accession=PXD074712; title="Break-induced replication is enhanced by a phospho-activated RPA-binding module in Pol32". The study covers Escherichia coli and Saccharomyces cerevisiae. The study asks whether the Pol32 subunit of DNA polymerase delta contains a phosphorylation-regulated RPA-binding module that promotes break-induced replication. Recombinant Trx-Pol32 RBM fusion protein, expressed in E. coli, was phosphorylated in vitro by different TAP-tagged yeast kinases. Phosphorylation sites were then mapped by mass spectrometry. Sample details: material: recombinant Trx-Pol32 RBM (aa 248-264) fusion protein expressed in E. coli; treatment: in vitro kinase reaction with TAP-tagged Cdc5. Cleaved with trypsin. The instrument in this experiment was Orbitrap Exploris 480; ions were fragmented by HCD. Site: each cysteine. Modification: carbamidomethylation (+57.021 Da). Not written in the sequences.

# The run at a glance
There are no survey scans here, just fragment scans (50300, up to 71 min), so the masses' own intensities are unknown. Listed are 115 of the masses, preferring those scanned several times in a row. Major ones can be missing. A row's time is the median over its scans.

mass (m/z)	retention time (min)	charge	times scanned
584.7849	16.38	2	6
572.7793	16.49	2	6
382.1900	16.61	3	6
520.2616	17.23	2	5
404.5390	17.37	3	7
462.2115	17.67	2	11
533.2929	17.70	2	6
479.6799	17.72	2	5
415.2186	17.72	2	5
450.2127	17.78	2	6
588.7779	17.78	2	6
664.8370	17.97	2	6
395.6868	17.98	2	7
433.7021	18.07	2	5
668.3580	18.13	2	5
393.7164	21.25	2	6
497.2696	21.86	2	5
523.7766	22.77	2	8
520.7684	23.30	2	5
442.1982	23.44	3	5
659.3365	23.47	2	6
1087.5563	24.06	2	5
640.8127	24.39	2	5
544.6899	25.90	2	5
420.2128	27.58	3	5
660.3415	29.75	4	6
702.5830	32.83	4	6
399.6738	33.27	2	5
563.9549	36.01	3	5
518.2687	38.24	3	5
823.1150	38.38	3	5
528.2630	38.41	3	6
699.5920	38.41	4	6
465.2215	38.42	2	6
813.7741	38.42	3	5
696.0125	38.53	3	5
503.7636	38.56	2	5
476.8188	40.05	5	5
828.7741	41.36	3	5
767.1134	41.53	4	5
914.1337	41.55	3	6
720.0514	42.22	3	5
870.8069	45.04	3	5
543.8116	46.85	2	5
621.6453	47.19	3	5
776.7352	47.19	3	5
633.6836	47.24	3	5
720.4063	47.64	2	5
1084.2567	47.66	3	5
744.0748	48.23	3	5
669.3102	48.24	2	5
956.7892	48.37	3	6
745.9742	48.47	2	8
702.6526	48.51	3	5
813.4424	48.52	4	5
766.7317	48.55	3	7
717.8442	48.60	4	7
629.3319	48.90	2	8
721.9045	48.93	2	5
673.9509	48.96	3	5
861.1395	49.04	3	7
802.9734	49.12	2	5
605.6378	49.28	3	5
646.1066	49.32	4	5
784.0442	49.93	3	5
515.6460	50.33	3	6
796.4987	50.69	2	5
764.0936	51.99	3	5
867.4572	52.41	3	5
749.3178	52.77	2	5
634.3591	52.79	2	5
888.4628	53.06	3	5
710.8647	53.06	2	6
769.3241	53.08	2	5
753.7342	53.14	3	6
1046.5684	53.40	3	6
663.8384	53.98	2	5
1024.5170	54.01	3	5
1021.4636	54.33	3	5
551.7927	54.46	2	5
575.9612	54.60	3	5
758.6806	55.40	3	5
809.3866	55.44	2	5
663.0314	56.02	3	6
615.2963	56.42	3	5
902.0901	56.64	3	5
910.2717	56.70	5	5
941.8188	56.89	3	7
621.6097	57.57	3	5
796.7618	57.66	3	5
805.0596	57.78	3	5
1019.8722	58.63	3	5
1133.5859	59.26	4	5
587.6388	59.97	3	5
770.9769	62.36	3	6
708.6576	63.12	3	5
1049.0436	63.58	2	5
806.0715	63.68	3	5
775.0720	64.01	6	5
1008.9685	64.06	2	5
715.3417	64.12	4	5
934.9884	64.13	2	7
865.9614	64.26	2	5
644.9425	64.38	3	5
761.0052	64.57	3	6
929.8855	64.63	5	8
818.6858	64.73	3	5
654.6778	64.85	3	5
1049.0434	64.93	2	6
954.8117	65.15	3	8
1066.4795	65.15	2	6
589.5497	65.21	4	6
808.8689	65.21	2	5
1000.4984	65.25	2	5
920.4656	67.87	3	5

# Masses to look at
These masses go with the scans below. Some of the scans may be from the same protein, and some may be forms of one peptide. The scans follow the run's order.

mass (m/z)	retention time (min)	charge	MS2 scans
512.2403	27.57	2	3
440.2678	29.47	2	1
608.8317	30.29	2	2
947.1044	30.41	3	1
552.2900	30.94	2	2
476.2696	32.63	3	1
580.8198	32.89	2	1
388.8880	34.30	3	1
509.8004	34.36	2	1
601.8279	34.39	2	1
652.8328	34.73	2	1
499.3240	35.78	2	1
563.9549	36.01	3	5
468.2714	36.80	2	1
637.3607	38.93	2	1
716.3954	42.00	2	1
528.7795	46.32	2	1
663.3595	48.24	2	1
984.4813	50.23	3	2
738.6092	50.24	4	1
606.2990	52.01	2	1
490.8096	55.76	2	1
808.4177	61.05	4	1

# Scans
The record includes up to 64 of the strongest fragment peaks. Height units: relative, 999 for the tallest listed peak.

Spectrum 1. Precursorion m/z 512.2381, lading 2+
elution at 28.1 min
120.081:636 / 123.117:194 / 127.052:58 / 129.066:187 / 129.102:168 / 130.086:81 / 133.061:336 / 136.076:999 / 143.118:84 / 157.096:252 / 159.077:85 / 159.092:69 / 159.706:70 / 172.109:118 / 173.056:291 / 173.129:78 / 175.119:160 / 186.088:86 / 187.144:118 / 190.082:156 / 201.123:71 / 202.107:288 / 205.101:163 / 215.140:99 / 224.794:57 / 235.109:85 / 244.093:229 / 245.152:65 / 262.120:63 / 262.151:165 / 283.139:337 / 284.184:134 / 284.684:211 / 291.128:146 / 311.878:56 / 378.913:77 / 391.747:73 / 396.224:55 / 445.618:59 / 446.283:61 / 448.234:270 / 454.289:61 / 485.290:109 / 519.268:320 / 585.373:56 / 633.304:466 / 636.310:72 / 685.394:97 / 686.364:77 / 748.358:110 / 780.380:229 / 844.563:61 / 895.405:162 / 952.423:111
Annotation:
- immonium F, 120.081
- b2, 129.066
- immonium W, 159.092
- y1, 175.119
- b3, 244.093
- y2, 262.151
- y3, 448.234
- y4, 519.268
- y6, 780.380
- y7, 895.405
- y8, 952.423
Candidate sequences:
1. AGDFNAWSR [very high]

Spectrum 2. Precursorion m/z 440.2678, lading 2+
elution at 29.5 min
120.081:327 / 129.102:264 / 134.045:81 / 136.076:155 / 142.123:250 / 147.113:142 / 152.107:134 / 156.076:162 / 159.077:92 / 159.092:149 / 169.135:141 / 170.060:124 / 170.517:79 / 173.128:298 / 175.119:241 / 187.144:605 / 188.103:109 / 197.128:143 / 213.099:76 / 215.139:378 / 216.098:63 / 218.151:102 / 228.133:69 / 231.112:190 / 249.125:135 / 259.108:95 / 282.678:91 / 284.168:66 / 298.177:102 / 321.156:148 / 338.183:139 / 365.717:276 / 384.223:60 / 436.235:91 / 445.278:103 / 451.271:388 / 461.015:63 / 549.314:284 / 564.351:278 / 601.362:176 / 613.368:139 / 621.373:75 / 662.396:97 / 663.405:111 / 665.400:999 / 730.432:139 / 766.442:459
Annotation:
- immonium Y, 136.076
- y1, 175.119
- a2, 187.144
- b2-H2O, 197.128
- b2, 215.139
- y4 2+, 282.678
- b3-H2O, 298.177
- y2-NH3, 321.156
- y2, 338.183
- y3, 451.271
- y4, 564.351
- y5, 665.400
- y6, 766.442
Candidate sequences:
1. LTTLIYR [very high]

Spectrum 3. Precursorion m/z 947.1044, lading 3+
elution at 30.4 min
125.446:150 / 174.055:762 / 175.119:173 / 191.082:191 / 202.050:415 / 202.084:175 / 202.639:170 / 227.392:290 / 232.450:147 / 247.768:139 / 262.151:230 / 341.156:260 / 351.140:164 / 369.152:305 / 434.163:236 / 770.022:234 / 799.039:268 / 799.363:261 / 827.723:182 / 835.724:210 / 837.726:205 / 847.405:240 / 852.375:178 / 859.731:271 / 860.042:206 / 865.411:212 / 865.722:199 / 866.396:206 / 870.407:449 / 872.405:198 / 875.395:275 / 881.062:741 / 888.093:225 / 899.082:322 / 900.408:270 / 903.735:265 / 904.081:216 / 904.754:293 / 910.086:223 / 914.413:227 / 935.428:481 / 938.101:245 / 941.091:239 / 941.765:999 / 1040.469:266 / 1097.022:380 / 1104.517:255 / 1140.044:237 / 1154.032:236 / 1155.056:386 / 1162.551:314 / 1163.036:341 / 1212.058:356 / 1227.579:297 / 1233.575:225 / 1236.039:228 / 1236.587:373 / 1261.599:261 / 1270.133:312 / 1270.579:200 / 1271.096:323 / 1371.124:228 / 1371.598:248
Annotation: -
Candidate sequences: unassigned

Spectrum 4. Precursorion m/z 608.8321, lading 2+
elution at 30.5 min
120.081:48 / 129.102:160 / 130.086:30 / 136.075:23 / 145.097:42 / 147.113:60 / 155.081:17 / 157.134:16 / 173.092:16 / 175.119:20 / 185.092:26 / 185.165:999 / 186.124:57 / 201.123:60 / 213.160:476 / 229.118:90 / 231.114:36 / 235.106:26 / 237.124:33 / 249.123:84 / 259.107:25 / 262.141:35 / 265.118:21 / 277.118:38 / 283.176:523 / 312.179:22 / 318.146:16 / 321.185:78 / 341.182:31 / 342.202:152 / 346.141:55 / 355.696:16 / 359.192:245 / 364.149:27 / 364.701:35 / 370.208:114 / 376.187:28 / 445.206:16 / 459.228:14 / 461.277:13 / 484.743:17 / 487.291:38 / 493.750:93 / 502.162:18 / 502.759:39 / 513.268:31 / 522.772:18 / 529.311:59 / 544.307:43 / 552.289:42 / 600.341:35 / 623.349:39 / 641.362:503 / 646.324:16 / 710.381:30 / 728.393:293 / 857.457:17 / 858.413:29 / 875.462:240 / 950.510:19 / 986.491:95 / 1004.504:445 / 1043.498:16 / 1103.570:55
Annotation:
- immonium F, 120.081
- y1-H2O, 129.102
- y1-NH3, 130.086
- y1, 147.113
- internal PG, 155.081
- internal SP, 185.092
- a2, 185.165
- internal GK, 186.124
- internal VE-CO, 201.123
- b2, 213.160
- internal VE, 229.118
- internal FS, 235.106
- internal EF-CO, 249.123
- internal EF-H2O, 259.107
- y2, 262.141
- internal EF, 277.118
- internal PGK, 283.176
- y6-H2O 2+, 312.179
- y6 2+, 321.185
- y3-H2O, 341.182
- b3, 342.202
- internal EFS-H2O, 346.141
- y7-H2O 2+, 355.696
- y3, 359.192
- internal EFS, 364.149
- y7 2+, 364.701
- internal SPGK, 370.208
- internal VEF, 376.187
- y4, 487.291
- y9-H2O 2+, 493.750
- y9 2+, 502.759
- y5, 544.307
- y10 2+, 552.289
- y6-H2O, 623.349
- y6, 641.362
- y7-H2O, 710.381
- y7, 728.393
- y8-H2O, 857.457
- y8, 875.462
- y9-H2O, 986.491
- y9, 1004.504
- y10, 1103.570
Candidate sequences:
1. LVEFSPGKPDK [very high]

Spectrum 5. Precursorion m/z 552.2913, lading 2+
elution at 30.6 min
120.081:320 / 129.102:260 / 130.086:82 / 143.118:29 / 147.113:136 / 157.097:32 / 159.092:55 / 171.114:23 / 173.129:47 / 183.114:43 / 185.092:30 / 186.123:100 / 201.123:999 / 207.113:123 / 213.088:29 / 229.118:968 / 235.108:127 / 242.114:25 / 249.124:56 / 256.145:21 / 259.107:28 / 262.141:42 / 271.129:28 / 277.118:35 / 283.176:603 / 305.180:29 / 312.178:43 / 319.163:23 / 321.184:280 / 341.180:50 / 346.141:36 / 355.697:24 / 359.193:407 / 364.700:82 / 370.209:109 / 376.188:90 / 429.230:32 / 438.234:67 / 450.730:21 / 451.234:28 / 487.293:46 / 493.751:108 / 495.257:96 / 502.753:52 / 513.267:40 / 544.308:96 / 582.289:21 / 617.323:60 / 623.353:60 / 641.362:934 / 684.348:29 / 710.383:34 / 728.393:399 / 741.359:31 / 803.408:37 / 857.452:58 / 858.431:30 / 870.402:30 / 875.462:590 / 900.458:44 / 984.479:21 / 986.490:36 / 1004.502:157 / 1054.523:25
Relative to scan 4, the neutral mass is about 113.08 Da lighter. Shared peaks include that scan's y5, y6, y6 2+, y7, y7 2+, y8, y9 and y9 2+. Shifted by that mass: that scan's b3 to 229.118 (b2 here).
Annotation:
- immonium F, 120.081
- y1-H2O, 129.102
- y1-NH3, 130.086
- y1, 147.113
- internal SP-CO, 157.097
- internal SP, 185.092
- internal GK, 186.123
- a2, 201.123
- internal FS-CO, 207.113
- internal PD, 213.088
- b2, 229.118
- internal FS, 235.108
- internal SPG, 242.114
- internal EF-CO, 249.124
- internal EF-H2O, 259.107
- y2, 262.141
- internal EF, 277.118
- internal PGK, 283.176
- y6-H2O 2+, 312.178
- y6 2+, 321.184
- y3-H2O, 341.180
- y7-H2O 2+, 355.697
- y3, 359.193
- y7 2+, 364.700
- internal SPGK, 370.209
- b3, 376.188
- y8-H2O 2+, 429.230
- y8 2+, 438.234
- y4, 487.293
- y9-H2O 2+, 493.751
- internal PGKPD, 495.257
- y9 2+, 502.753
- y5, 544.308
- y6-H2O, 623.353
- y6, 641.362
- y7-H2O, 710.383
- y7, 728.393
- y8-H2O, 857.452
- y8-NH3, 858.431
- y8, 875.462
- y9-H2O, 986.490
- y9, 1004.502
Candidate sequences:
1. VEFSPGKPDK [very high]

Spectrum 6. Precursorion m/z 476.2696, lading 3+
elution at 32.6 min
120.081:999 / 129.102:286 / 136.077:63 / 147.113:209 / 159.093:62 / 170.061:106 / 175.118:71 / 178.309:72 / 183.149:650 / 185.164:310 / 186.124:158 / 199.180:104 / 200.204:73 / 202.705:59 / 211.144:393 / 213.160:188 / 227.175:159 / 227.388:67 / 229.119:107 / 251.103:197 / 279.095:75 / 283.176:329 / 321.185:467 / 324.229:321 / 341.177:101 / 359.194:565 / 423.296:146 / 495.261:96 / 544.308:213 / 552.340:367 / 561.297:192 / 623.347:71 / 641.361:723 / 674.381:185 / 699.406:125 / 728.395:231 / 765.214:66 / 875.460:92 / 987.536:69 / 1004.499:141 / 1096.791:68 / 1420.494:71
Against scan 4, the neutral mass is about 210.14 Da heavier. Shared peaks include scan 4's y1, y3, y5, y6, y6 2+, y7, y8 and y9. Moved by the same mass: scan 4's b2 to 423.296 (b4 here), b3 to 552.340 (b5 here).
Annotation:
- immonium F, 120.081
- y1-H2O, 129.102
- y1, 147.113
- a2, 183.149
- internal LV-CO, 185.164
- internal GK, 186.124
- internal LL-CO, 199.180
- b2, 211.144
- internal LV, 213.160
- internal LL, 227.175
- internal VE, 229.119
- internal PGK, 283.176
- y6 2+, 321.185
- b3, 324.229
- y3, 359.194
- b4, 423.296
- y5, 544.308
- b5, 552.340
- y6-H2O, 623.347
- y6, 641.361
- b6, 699.406
- y7, 728.395
- y8, 875.460
- y9, 1004.499
Candidate sequences:
1. PLLVEFSPGKPDK [very high]

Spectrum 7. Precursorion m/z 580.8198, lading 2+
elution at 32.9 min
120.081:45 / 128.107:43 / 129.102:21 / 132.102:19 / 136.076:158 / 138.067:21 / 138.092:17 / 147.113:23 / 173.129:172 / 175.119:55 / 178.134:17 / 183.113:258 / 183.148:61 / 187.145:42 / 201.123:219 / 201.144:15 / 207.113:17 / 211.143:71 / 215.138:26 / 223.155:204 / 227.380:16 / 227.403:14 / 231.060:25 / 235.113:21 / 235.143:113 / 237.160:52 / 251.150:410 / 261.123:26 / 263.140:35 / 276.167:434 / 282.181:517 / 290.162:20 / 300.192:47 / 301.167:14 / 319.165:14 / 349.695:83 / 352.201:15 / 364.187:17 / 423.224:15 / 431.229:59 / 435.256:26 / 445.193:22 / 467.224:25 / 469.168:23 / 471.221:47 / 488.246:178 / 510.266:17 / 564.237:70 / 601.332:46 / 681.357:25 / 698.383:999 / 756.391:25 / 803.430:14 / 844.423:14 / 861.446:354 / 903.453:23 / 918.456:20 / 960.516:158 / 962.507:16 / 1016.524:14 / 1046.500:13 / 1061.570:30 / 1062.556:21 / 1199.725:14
Annotation:
- immonium Y, 136.076
- a2, 173.129
- y1, 175.119
- b2-H2O, 183.113
- internal PL-CO, 183.148
- b2, 201.123
- internal PL, 211.143
- internal VY-CO, 235.143
- internal YP, 261.123
- internal VY, 263.140
- y2, 276.167
- b3-H2O, 282.181
- b3, 300.192
- y5 2+, 301.167
- y6 2+, 349.695
- internal TVY, 364.187
- internal PLPD, 423.224
- y7 2+, 431.229
- y4-NH3, 471.221
- y4, 488.246
- y5, 601.332
- y6-NH3, 681.357
- y6, 698.383
- y7-NH3, 844.423
- y7, 861.446
- y8, 960.516
- y9, 1061.570
Candidate sequences:
1. VTVYPLPDTR [very high]

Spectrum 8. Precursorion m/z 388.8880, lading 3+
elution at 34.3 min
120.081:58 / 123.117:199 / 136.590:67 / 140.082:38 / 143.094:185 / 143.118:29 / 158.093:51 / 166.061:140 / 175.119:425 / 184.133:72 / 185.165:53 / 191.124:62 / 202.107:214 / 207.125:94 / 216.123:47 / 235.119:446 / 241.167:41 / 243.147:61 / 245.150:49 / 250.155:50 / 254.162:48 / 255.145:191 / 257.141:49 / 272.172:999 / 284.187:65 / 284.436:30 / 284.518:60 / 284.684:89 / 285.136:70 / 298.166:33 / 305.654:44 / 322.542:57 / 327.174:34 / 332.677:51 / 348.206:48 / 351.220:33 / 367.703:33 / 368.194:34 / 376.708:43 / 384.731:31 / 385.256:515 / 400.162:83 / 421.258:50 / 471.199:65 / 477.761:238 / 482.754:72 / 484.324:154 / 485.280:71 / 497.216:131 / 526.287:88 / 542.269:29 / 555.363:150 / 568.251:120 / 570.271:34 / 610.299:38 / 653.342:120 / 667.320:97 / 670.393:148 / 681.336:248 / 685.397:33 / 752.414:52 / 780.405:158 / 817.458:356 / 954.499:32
Annotation:
- immonium F, 120.081
- y2 2+, 136.590
- y1-NH3, 158.093
- y1, 175.119
- internal PH-CO, 207.125
- internal PH, 235.119
- y2-H2O, 254.162
- y2-NH3, 255.145
- internal HF-CO, 257.141
- y2, 272.172
- internal HF, 285.136
- b5 2+, 305.654
- b3, 348.206
- y3, 385.256
- internal HFD, 400.162
- internal HFDA, 471.199
- y8 2+, 477.761
- y4, 484.324
- internal PHFD, 497.216
- y9 2+, 526.287
- y5, 555.363
- internal PHFDA, 568.251
- b5, 610.299
- a6, 653.342
- internal PHFDAV, 667.320
- y6, 670.393
- b6, 681.336
- a7, 752.414
- b7, 780.405
- y7, 817.458
Candidate sequences:
1. LPHFDAVIPR [very high]

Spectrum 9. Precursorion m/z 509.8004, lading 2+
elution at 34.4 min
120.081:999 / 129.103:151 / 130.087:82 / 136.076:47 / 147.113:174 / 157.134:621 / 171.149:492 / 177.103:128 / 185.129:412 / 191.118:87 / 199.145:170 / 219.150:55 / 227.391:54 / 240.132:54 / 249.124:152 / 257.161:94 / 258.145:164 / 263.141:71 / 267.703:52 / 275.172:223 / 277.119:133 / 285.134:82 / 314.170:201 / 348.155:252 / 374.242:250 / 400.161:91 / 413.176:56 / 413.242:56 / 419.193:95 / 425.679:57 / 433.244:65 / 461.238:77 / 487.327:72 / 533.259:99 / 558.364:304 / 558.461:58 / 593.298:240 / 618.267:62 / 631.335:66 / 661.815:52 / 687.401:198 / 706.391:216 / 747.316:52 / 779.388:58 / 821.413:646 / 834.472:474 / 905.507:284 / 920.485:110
Annotation:
- immonium F, 120.081
- y1-H2O, 129.103
- y1-NH3, 130.087
- y1, 147.113
- a2, 157.134
- b2, 185.129
- internal FE-CO, 249.124
- y2-H2O, 257.161
- y2-NH3, 258.145
- y2, 275.172
- internal FE, 277.119
- internal EAI, 314.170
- internal AFE, 348.155
- y3, 374.242
- internal EAIV, 413.242
- internal AFEA, 419.193
- a4, 433.244
- b4, 461.238
- y4, 487.327
- y5, 558.364
- y6, 687.401
- y7, 834.472
- y8, 905.507
Candidate sequences:
1. IAFEAIVQK [very high]

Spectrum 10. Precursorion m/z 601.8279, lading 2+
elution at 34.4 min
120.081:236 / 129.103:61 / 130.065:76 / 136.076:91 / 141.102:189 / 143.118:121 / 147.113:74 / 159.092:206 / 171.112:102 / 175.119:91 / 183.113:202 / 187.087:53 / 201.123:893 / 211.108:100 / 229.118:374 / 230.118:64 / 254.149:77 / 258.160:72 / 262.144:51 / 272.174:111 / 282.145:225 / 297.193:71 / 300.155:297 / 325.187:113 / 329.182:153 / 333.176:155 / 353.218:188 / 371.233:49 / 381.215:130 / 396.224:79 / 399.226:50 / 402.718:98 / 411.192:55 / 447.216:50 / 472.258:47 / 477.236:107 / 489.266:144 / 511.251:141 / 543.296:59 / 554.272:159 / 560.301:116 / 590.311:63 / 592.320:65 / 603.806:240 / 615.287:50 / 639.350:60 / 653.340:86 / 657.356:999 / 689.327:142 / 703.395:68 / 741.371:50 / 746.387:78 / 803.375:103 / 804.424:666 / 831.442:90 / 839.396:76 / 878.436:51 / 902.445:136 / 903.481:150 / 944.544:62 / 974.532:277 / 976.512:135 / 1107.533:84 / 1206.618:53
Annotation:
- immonium F, 120.081
- y1-H2O, 129.103
- internal VA-CO, 143.118
- y1, 147.113
- internal VA, 171.112
- a2, 201.123
- b2-H2O, 211.108
- b2, 229.118
- b3-H2O, 282.145
- b3, 300.155
- internal PAGV, 325.187
- y7 2+, 329.182
- y3, 333.176
- b4-H2O, 381.215
- internal PAGVA, 396.224
- b4, 399.226
- y8 2+, 402.718
- y5, 489.266
- internal PAGVAD, 511.251
- y6, 560.301
- y7-H2O, 639.350
- y7, 657.356
- y8, 804.424
- y10, 974.532
Candidate sequences:
1. EVAVFPAGVADK [high]

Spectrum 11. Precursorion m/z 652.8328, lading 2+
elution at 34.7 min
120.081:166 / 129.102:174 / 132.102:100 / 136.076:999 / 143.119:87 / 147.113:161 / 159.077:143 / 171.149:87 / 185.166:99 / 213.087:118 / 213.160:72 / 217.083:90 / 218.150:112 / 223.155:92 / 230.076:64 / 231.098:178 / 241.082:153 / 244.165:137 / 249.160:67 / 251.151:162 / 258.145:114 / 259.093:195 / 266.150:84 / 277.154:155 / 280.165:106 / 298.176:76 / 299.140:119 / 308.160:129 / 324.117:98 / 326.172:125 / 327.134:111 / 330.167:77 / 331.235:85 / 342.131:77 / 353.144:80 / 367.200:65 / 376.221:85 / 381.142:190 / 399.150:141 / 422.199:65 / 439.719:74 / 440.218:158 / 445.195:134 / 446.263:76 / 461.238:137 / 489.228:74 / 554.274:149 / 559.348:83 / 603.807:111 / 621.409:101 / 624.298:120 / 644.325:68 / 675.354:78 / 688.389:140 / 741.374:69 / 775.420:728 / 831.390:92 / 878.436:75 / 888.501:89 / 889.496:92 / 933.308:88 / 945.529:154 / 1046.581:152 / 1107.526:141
Annotation:
- y1-H2O, 129.102
- y1, 147.113
- y2, 218.150
- a2, 231.098
- b2-H2O, 241.082
- internal GIS, 258.145
- b2, 259.093
- internal ISE, 330.167
- y3, 331.235
- b3-H2O, 342.131
- b4-H2O, 399.150
- internal SELD, 445.195
- y4, 446.263
- y5, 559.348
- precursor-NH3 2+, 644.325
- y6, 688.389
- y7, 775.420
- y8, 888.501
- y9, 945.529
- y10, 1046.581
Candidate sequences:
1. EETGISELDIAK [very high]

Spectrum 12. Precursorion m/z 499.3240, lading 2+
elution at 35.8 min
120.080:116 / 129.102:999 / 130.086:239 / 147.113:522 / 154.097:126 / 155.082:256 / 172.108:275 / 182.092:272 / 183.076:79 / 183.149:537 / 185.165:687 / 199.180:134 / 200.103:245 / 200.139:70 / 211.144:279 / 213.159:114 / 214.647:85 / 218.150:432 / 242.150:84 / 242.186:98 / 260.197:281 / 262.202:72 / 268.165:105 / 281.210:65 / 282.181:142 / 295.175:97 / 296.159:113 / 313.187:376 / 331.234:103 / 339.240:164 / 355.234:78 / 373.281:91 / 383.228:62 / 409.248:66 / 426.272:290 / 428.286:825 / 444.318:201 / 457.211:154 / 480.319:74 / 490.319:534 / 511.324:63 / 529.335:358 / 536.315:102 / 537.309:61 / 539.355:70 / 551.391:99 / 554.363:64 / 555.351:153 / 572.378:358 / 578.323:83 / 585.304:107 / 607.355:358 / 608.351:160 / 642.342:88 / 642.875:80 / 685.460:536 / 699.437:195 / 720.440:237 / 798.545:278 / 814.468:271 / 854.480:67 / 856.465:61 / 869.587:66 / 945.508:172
Annotation:
- y1-H2O, 129.102
- y1-NH3, 130.086
- y1, 147.113
- a2, 172.108
- b2-H2O, 182.092
- b2-NH3, 183.076
- b2, 200.103
- internal IQ, 242.150
- y2-H2O, 242.186
- y2, 260.197
- b3-H2O, 295.175
- b3-NH3, 296.159
- b3, 313.187
- internal IIQ, 355.234
- y3, 373.281
- b4-NH3, 409.248
- b4, 426.272
- y4, 444.318
- precursor-H2O 2+, 490.319
- b5-H2O, 536.315
- b5-NH3, 537.309
- y5-NH3, 555.351
- y5, 572.378
- b6-H2O, 607.355
- y6, 685.460
- b7-H2O, 720.440
- y7, 798.545
- y8, 869.587
Candidate sequences:
1. QAIIQAIIK [very high]
Probable co-eluting peptide: VIKPIMDGLTPIAK [z=3] - b2 213.159, y2 218.150, y3 331.234, y4 428.286, y5 529.335, b5 551.391, y7 699.437, y8 814.468, b8 854.480, y9 945.508

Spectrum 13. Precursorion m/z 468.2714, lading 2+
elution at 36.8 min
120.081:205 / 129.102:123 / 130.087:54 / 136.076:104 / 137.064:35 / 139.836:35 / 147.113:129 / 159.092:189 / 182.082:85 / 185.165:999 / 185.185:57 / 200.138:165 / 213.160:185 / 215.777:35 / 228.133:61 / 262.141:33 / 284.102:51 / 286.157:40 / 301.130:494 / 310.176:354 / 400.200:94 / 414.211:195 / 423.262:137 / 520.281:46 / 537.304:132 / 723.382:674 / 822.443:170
Annotation:
- y1-H2O, 129.102
- y1-NH3, 130.087
- immonium Y, 136.076
- y1, 147.113
- immonium W, 159.092
- a2, 185.165
- internal NI-CO, 200.138
- b2, 213.160
- internal NI, 228.133
- internal VW, 286.157
- internal WN, 301.130
- y2, 310.176
- internal VWN, 400.200
- internal WNI, 414.211
- y3, 423.262
- y4-NH3, 520.281
- y4, 537.304
- y5, 723.382
- y6, 822.443
Candidate sequences:
1. LVWNIYK [very high]

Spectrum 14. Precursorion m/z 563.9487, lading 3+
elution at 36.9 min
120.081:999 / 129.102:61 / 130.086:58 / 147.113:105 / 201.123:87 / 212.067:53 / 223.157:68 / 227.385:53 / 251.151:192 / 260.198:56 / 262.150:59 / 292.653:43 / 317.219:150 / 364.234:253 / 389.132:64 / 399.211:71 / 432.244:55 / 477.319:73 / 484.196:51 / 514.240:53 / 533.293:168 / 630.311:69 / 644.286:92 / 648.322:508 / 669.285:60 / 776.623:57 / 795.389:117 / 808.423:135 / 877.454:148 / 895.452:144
Annotation:
- immonium F, 120.081
- y1-H2O, 129.102
- y1-NH3, 130.086
- y1, 147.113
- internal IH-CO, 223.157
- internal IH, 251.151
- y2, 260.198
- y3, 317.219
- b3, 364.234
- internal DTDG, 389.132
- y4, 432.244
- b4, 477.319
- y5, 533.293
- y6-H2O, 630.311
- y6, 648.322
- y7, 795.389
- b7, 808.423
- b8, 895.452
Candidate sequences:
1. IIHLTDDSFDTDGLK [moderate]

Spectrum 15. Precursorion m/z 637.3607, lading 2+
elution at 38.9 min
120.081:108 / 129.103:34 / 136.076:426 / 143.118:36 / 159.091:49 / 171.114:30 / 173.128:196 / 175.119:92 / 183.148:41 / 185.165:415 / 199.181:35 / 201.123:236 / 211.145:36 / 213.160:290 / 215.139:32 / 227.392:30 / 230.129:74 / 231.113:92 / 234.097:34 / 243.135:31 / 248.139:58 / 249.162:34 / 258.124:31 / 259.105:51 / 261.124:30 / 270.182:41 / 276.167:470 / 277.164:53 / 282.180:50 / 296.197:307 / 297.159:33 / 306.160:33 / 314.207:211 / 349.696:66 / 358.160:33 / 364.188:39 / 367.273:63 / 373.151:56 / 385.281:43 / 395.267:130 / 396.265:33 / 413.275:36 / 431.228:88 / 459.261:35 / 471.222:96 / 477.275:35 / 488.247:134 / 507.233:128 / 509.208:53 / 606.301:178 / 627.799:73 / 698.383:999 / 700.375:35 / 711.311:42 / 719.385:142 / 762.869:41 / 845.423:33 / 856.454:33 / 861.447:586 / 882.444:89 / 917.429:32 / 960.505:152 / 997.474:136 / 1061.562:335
Relative to scan 7, this peptide measures about 113.08 Da heavier. Recurring here: scan 7's y1, y2, y4, y6, y6 2+, y7, y7 2+ and y9. Moved by the same mass: that scan's b2 to 314.207 (b3 here), b3 to 413.275 (b4 here).
Annotation:
- immonium Y, 136.076
- internal VT-CO, 173.128
- y1, 175.119
- internal PL-CO, 183.148
- a2, 185.165
- internal VT, 201.123
- internal PL, 211.145
- b2, 213.160
- internal YP, 261.124
- y2, 276.167
- b3-H2O, 296.197
- b3, 314.207
- y6 2+, 349.696
- internal TVY, 364.188
- a4, 385.281
- b4-H2O, 395.267
- b4, 413.275
- y7 2+, 431.228
- y4-NH3, 471.222
- y4, 488.247
- y6, 698.383
- y7, 861.447
- y9, 1061.562
Candidate sequences:
1. LVTVYPLPDTR [very high]

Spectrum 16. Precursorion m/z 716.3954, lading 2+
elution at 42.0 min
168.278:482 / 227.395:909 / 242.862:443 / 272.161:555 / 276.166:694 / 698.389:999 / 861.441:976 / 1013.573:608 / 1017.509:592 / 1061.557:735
Compared with scan 15, the neutral mass is about 158.07 Da heavier. The peaks in common include scan 15's y2, y6, y7 and y9.
Annotation:
- b3, 272.161
- y2, 276.166
- y6, 698.389
- y7, 861.441
- y9, 1061.557
Candidate sequences:
1. SALVTVYPLPDTR [high]

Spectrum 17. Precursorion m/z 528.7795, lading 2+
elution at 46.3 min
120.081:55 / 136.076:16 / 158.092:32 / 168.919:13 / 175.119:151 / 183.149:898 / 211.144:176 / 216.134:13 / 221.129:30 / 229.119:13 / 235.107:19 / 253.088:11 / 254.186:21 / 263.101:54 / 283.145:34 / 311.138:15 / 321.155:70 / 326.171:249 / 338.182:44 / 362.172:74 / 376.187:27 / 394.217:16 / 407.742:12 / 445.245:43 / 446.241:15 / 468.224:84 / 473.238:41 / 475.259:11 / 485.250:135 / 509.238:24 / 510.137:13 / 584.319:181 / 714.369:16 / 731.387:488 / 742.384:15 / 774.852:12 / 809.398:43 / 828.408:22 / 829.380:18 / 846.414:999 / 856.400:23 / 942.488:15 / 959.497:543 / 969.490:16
Annotation:
- immonium F, 120.081
- immonium Y, 136.076
- y1-NH3, 158.092
- y1, 175.119
- a2, 183.149
- b2, 211.144
- internal LD, 229.119
- internal DF-CO, 235.107
- internal DF, 263.101
- internal FY-CO, 283.145
- internal FY, 311.138
- y2-NH3, 321.155
- b3, 326.171
- y2, 338.182
- internal DFV, 362.172
- internal LDF, 376.187
- a4, 445.245
- y3-NH3, 468.224
- b4, 473.238
- internal LDFV, 475.259
- y3, 485.250
- internal DFVF, 509.238
- y4, 584.319
- y5, 731.387
- y6-H2O, 828.408
- y6-NH3, 829.380
- y6, 846.414
- y7, 959.497
Candidate sequences:
1. PLDFVFYR [very high]

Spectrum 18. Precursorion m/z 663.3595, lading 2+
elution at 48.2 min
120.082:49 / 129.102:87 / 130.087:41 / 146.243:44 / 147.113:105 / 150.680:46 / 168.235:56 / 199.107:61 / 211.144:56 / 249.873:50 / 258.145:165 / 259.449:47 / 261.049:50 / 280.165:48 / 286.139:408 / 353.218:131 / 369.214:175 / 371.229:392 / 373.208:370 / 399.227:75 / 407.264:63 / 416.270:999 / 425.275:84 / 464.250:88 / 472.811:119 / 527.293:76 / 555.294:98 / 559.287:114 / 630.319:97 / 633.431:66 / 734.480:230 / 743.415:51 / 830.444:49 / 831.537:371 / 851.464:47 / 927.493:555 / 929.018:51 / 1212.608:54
Annotation:
- y1-H2O, 129.102
- y1-NH3, 130.087
- y1, 147.113
- a3, 258.145
- b3, 286.139
- internal PSIA, 369.214
- a4, 371.229
- y3, 373.208
- b4, 399.227
- y8 2+, 464.250
- internal PSIAW, 555.294
- y4, 559.287
- y5, 630.319
- y6, 743.415
- y7, 830.444
- y8, 927.493
Candidate sequences:
1. LN[Deamidated]GIPSIAWPEK [very high]

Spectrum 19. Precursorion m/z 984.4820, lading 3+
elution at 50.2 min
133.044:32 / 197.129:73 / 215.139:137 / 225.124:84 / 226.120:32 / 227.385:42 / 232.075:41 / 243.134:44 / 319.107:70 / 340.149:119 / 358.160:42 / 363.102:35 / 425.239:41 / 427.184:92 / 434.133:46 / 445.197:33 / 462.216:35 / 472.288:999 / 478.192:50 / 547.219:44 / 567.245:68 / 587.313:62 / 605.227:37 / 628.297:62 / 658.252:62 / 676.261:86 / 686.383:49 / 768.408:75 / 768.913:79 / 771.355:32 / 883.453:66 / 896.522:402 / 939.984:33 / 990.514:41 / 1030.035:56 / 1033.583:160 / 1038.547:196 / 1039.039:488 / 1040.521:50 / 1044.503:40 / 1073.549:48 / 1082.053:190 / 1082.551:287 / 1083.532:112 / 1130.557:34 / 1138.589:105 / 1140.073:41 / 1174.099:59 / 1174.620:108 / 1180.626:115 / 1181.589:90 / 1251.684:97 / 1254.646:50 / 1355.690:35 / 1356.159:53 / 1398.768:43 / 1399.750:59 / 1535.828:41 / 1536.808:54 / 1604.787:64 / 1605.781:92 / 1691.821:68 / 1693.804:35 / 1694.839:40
Annotation:
- immonium C(cam), 133.044
- a2, 215.139
- b2-H2O, 225.124
- internal CA, 232.075
- b2, 243.134
- internal SCA, 319.107
- b3-H2O, 340.149
- b3, 358.160
- internal PIVD, 425.239
- b4-H2O, 427.184
- internal DSCA, 434.133
- b4, 445.197
- y4, 472.288
- y5, 587.313
- b5, 605.227
- b6-H2O, 658.252
- b6, 676.261
- y6, 686.383
- y13 2+, 768.408
- y13 2+ isotope, 768.913
- y8, 896.522
- y18-NH3 2+, 1030.035
- y9, 1033.583
- y18 2+, 1038.547
- y19-NH3 2+, 1073.549
- y19 2+, 1082.053
- y19 2+ isotope, 1082.551
- y20 2+, 1138.589
- y21 2+, 1174.099
- y10, 1180.626
- y11, 1251.684
- y12, 1398.768
- y13, 1535.828
Candidate sequences:
1. ELDSCALSPTINDHFAFHPIVDPLSR [very high]

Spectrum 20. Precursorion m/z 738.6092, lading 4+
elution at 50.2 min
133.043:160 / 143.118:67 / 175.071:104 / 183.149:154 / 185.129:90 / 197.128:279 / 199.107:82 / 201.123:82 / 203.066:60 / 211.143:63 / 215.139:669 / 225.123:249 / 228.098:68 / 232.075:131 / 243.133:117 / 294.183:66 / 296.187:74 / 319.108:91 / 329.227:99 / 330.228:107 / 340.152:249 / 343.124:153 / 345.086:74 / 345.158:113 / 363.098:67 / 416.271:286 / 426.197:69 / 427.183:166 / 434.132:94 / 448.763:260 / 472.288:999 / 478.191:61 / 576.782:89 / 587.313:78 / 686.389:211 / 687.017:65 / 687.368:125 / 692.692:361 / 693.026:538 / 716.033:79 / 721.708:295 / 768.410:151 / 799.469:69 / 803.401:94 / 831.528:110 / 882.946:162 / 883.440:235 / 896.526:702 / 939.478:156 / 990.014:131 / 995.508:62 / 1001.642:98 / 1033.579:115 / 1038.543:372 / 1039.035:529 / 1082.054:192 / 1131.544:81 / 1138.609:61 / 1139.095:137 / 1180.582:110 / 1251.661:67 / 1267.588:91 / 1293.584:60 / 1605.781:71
The same neutral mass as scan 19, at another charge and at about the same time. The peaks in common include that scan's y6, y8, y9, y11, y13 2+, y18 2+, y19 2+ and y20 2+.
Annotation:
- immonium C(cam), 133.043
- internal DS-CO, 175.071
- internal PI-CO, 183.149
- internal AL, 185.129
- internal PT, 199.107
- internal LS, 201.123
- internal DS, 203.066
- internal PI, 211.143
- a2, 215.139
- b2-H2O, 225.123
- internal CA, 232.075
- b2, 243.133
- internal SCA, 319.108
- b3-H2O, 340.152
- internal DSC-H2O, 345.086
- internal CAL, 345.158
- internal DSC, 363.098
- b4-H2O, 427.183
- internal DSCA, 434.132
- y8 2+, 448.763
- y4, 472.288
- y5, 587.313
- y6, 686.389
- y18 3+, 692.692
- y18 3+ isotope, 693.026
- y19 3+, 721.708
- y13 2+, 768.410
- y7, 799.469
- y15 2+, 882.946
- y15 2+ isotope, 883.440
- y8, 896.526
- y16 2+, 939.478
- y17 2+, 990.014
- y9, 1033.579
- y18 2+, 1038.543
- y19 2+, 1082.054
- y20 2+, 1138.609
- y11, 1251.661
Candidate sequences:
1. ELDSCALSPTINDHFAFHPIVDPLSR [high]

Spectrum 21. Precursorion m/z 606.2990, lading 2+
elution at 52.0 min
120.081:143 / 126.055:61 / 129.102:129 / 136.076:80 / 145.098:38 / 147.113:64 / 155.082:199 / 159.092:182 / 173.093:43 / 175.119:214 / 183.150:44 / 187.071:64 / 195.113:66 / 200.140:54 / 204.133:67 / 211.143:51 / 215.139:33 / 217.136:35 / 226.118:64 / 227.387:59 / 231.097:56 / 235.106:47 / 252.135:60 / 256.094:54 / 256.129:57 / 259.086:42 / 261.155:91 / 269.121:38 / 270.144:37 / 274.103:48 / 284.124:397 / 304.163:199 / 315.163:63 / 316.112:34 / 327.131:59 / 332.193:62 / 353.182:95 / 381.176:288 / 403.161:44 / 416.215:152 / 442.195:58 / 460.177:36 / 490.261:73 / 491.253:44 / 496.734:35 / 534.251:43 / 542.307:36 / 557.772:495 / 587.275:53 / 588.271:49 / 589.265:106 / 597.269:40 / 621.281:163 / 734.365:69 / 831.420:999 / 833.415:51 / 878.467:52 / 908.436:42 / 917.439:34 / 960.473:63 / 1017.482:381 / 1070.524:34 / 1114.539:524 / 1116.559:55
Annotation:
- internal PG, 155.082
- y1, 175.119
- internal PL-CO, 183.150
- internal GE, 187.071
- b2, 195.113
- internal PL, 211.143
- internal TE, 231.097
- b3, 252.135
- internal PGE, 284.124
- y2, 304.163
- a4, 353.182
- b4, 381.176
- y7 2+, 416.215
- y4, 534.251
- y10 2+, 557.772
- y5, 621.281
- y6, 734.365
- y7, 831.420
- b9, 908.436
- y8, 960.473
- y9, 1017.482
- y10, 1114.539
Candidate sequences:
1. PPGEPLSTEER [very high]

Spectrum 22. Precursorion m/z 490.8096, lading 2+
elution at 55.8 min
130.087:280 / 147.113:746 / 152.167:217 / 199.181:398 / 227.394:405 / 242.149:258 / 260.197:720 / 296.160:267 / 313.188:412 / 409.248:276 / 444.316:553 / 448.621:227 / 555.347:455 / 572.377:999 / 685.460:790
Compared with scan 12, the neutral mass is about 17.03 Da lighter. Shared peaks include scan 12's y1, y2, y4, y5 and y6. Moved by the same mass: that scan's b3 to 296.160, b4 to 409.248.
Annotation:
- y1-NH3, 130.087
- y1, 147.113
- internal IQ, 242.149
- y2, 260.197
- b3, 296.160
- internal IQA, 313.188
- b4, 409.248
- y4, 444.316
- y5-NH3, 555.347
- y5, 572.377
- y6, 685.460
Candidate sequences:
1. [Gln->pyro-Glu]-QAIIQAIIK [very high]

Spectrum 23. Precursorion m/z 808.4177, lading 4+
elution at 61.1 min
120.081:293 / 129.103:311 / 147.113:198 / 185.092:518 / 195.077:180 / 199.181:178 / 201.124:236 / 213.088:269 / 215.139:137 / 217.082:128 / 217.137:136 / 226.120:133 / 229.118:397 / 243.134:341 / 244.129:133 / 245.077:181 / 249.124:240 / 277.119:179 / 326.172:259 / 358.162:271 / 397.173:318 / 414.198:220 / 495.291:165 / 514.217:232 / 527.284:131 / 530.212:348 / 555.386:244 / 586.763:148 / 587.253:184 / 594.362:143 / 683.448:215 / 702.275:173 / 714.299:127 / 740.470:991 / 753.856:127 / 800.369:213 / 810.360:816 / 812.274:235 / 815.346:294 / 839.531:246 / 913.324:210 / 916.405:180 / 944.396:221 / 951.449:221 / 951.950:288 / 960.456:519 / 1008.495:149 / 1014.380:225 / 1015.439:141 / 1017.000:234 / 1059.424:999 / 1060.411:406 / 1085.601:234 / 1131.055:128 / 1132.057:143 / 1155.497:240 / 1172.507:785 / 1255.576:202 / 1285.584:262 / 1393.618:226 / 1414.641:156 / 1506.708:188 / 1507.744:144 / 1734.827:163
Annotation:
- y1-H2O, 129.103
- y1, 147.113
- internal GAP, 226.120
- internal DLP, 326.172
- b4-NH3, 397.173
- b4, 414.198
- b5, 527.284
- y5, 555.386
- y7, 683.448
- y8, 740.470
- y9, 839.531
- b19-H2O 2+, 951.449
- b19-NH3 2+, 951.950
- b19 2+, 960.456
- b20-NH3 2+, 1008.495
- b20 2+, 1017.000
- y11, 1085.601
- b22 2+, 1131.055
Candidate sequences:
1. QGIDLPVTGIAHSPDDTSDLIDMVGGAPLVVK [high]

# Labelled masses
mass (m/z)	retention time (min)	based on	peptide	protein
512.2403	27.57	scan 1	AGDFNAWSR	yafD
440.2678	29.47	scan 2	LTTLIYR	bluF
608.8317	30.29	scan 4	LVEFSPGKPDK	yafD
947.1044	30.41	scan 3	unlabelled	-
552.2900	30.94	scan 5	VEFSPGKPDK	yafD
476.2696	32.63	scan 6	PLLVEFSPGKPDK	yafD
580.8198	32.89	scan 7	VTVYPLPDTR	yafD
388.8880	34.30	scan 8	LPHFDAVIPR	rimK
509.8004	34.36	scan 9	IAFEAIVQK	bluF
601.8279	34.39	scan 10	EVAVFPAGVADK	gcvP
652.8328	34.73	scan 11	EETGISELDIAK	gcvP
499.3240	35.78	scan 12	QAIIQAIIK	bluF
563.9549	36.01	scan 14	IIHLTDDSFDTDGLK (uncertain)	-
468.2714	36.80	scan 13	LVWNIYK	yafD
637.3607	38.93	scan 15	LVTVYPLPDTR	yafD
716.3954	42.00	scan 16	SALVTVYPLPDTR	yafD
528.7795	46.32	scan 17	PLDFVFYR	yafD
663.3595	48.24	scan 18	LN[Deamidated]GIPSIAWPEK	bluF
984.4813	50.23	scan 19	ELDSCALSPTINDHFAFHPIVDPLSR	bluF
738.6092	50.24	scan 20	ELDSCALSPTINDHFAFHPIVDPLSR	bluF
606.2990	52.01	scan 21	PPGEPLSTEER	yafD
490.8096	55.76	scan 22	[Gln->pyro-Glu]-QAIIQAIIK	bluF
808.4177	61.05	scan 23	QGIDLPVTGIAHSPDDTSDLIDMVGGAPLVVK	rimK

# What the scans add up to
- Scans 1, 4, 5, 6, 7, 13, 15, 16, 17 and 21: 10 peptides of UPF0294 protein YafD (yafD, P0A8U4). These scans cover residues 33-43, 47-53, 136-148, 188-196, 228-235 and 254-266 of its 266 residues.
- Scans 2, 9, 12, 18, 19, 20 and 22: 5 peptides of Blue light- and temperature-regulated antirepressor BluF (bluF, P75990). These scans cover residues 2-8, 160-185, 188-196, 342-350 and 391-402 of its 403 residues.
- Scans 8 and 23: 2 peptides of Ribosomal protein bS6--L-glutamate ligase (rimK, P0C0U5). These scans cover residues 55-64 and 110-141 of its 300 residues.
- Scans 10 and 11: 2 peptides of Glycine dehydrogenase (decarboxylating) (gcvP, Q8XD33). These scans cover residues 824-835 and 918-929 of its 957 residues.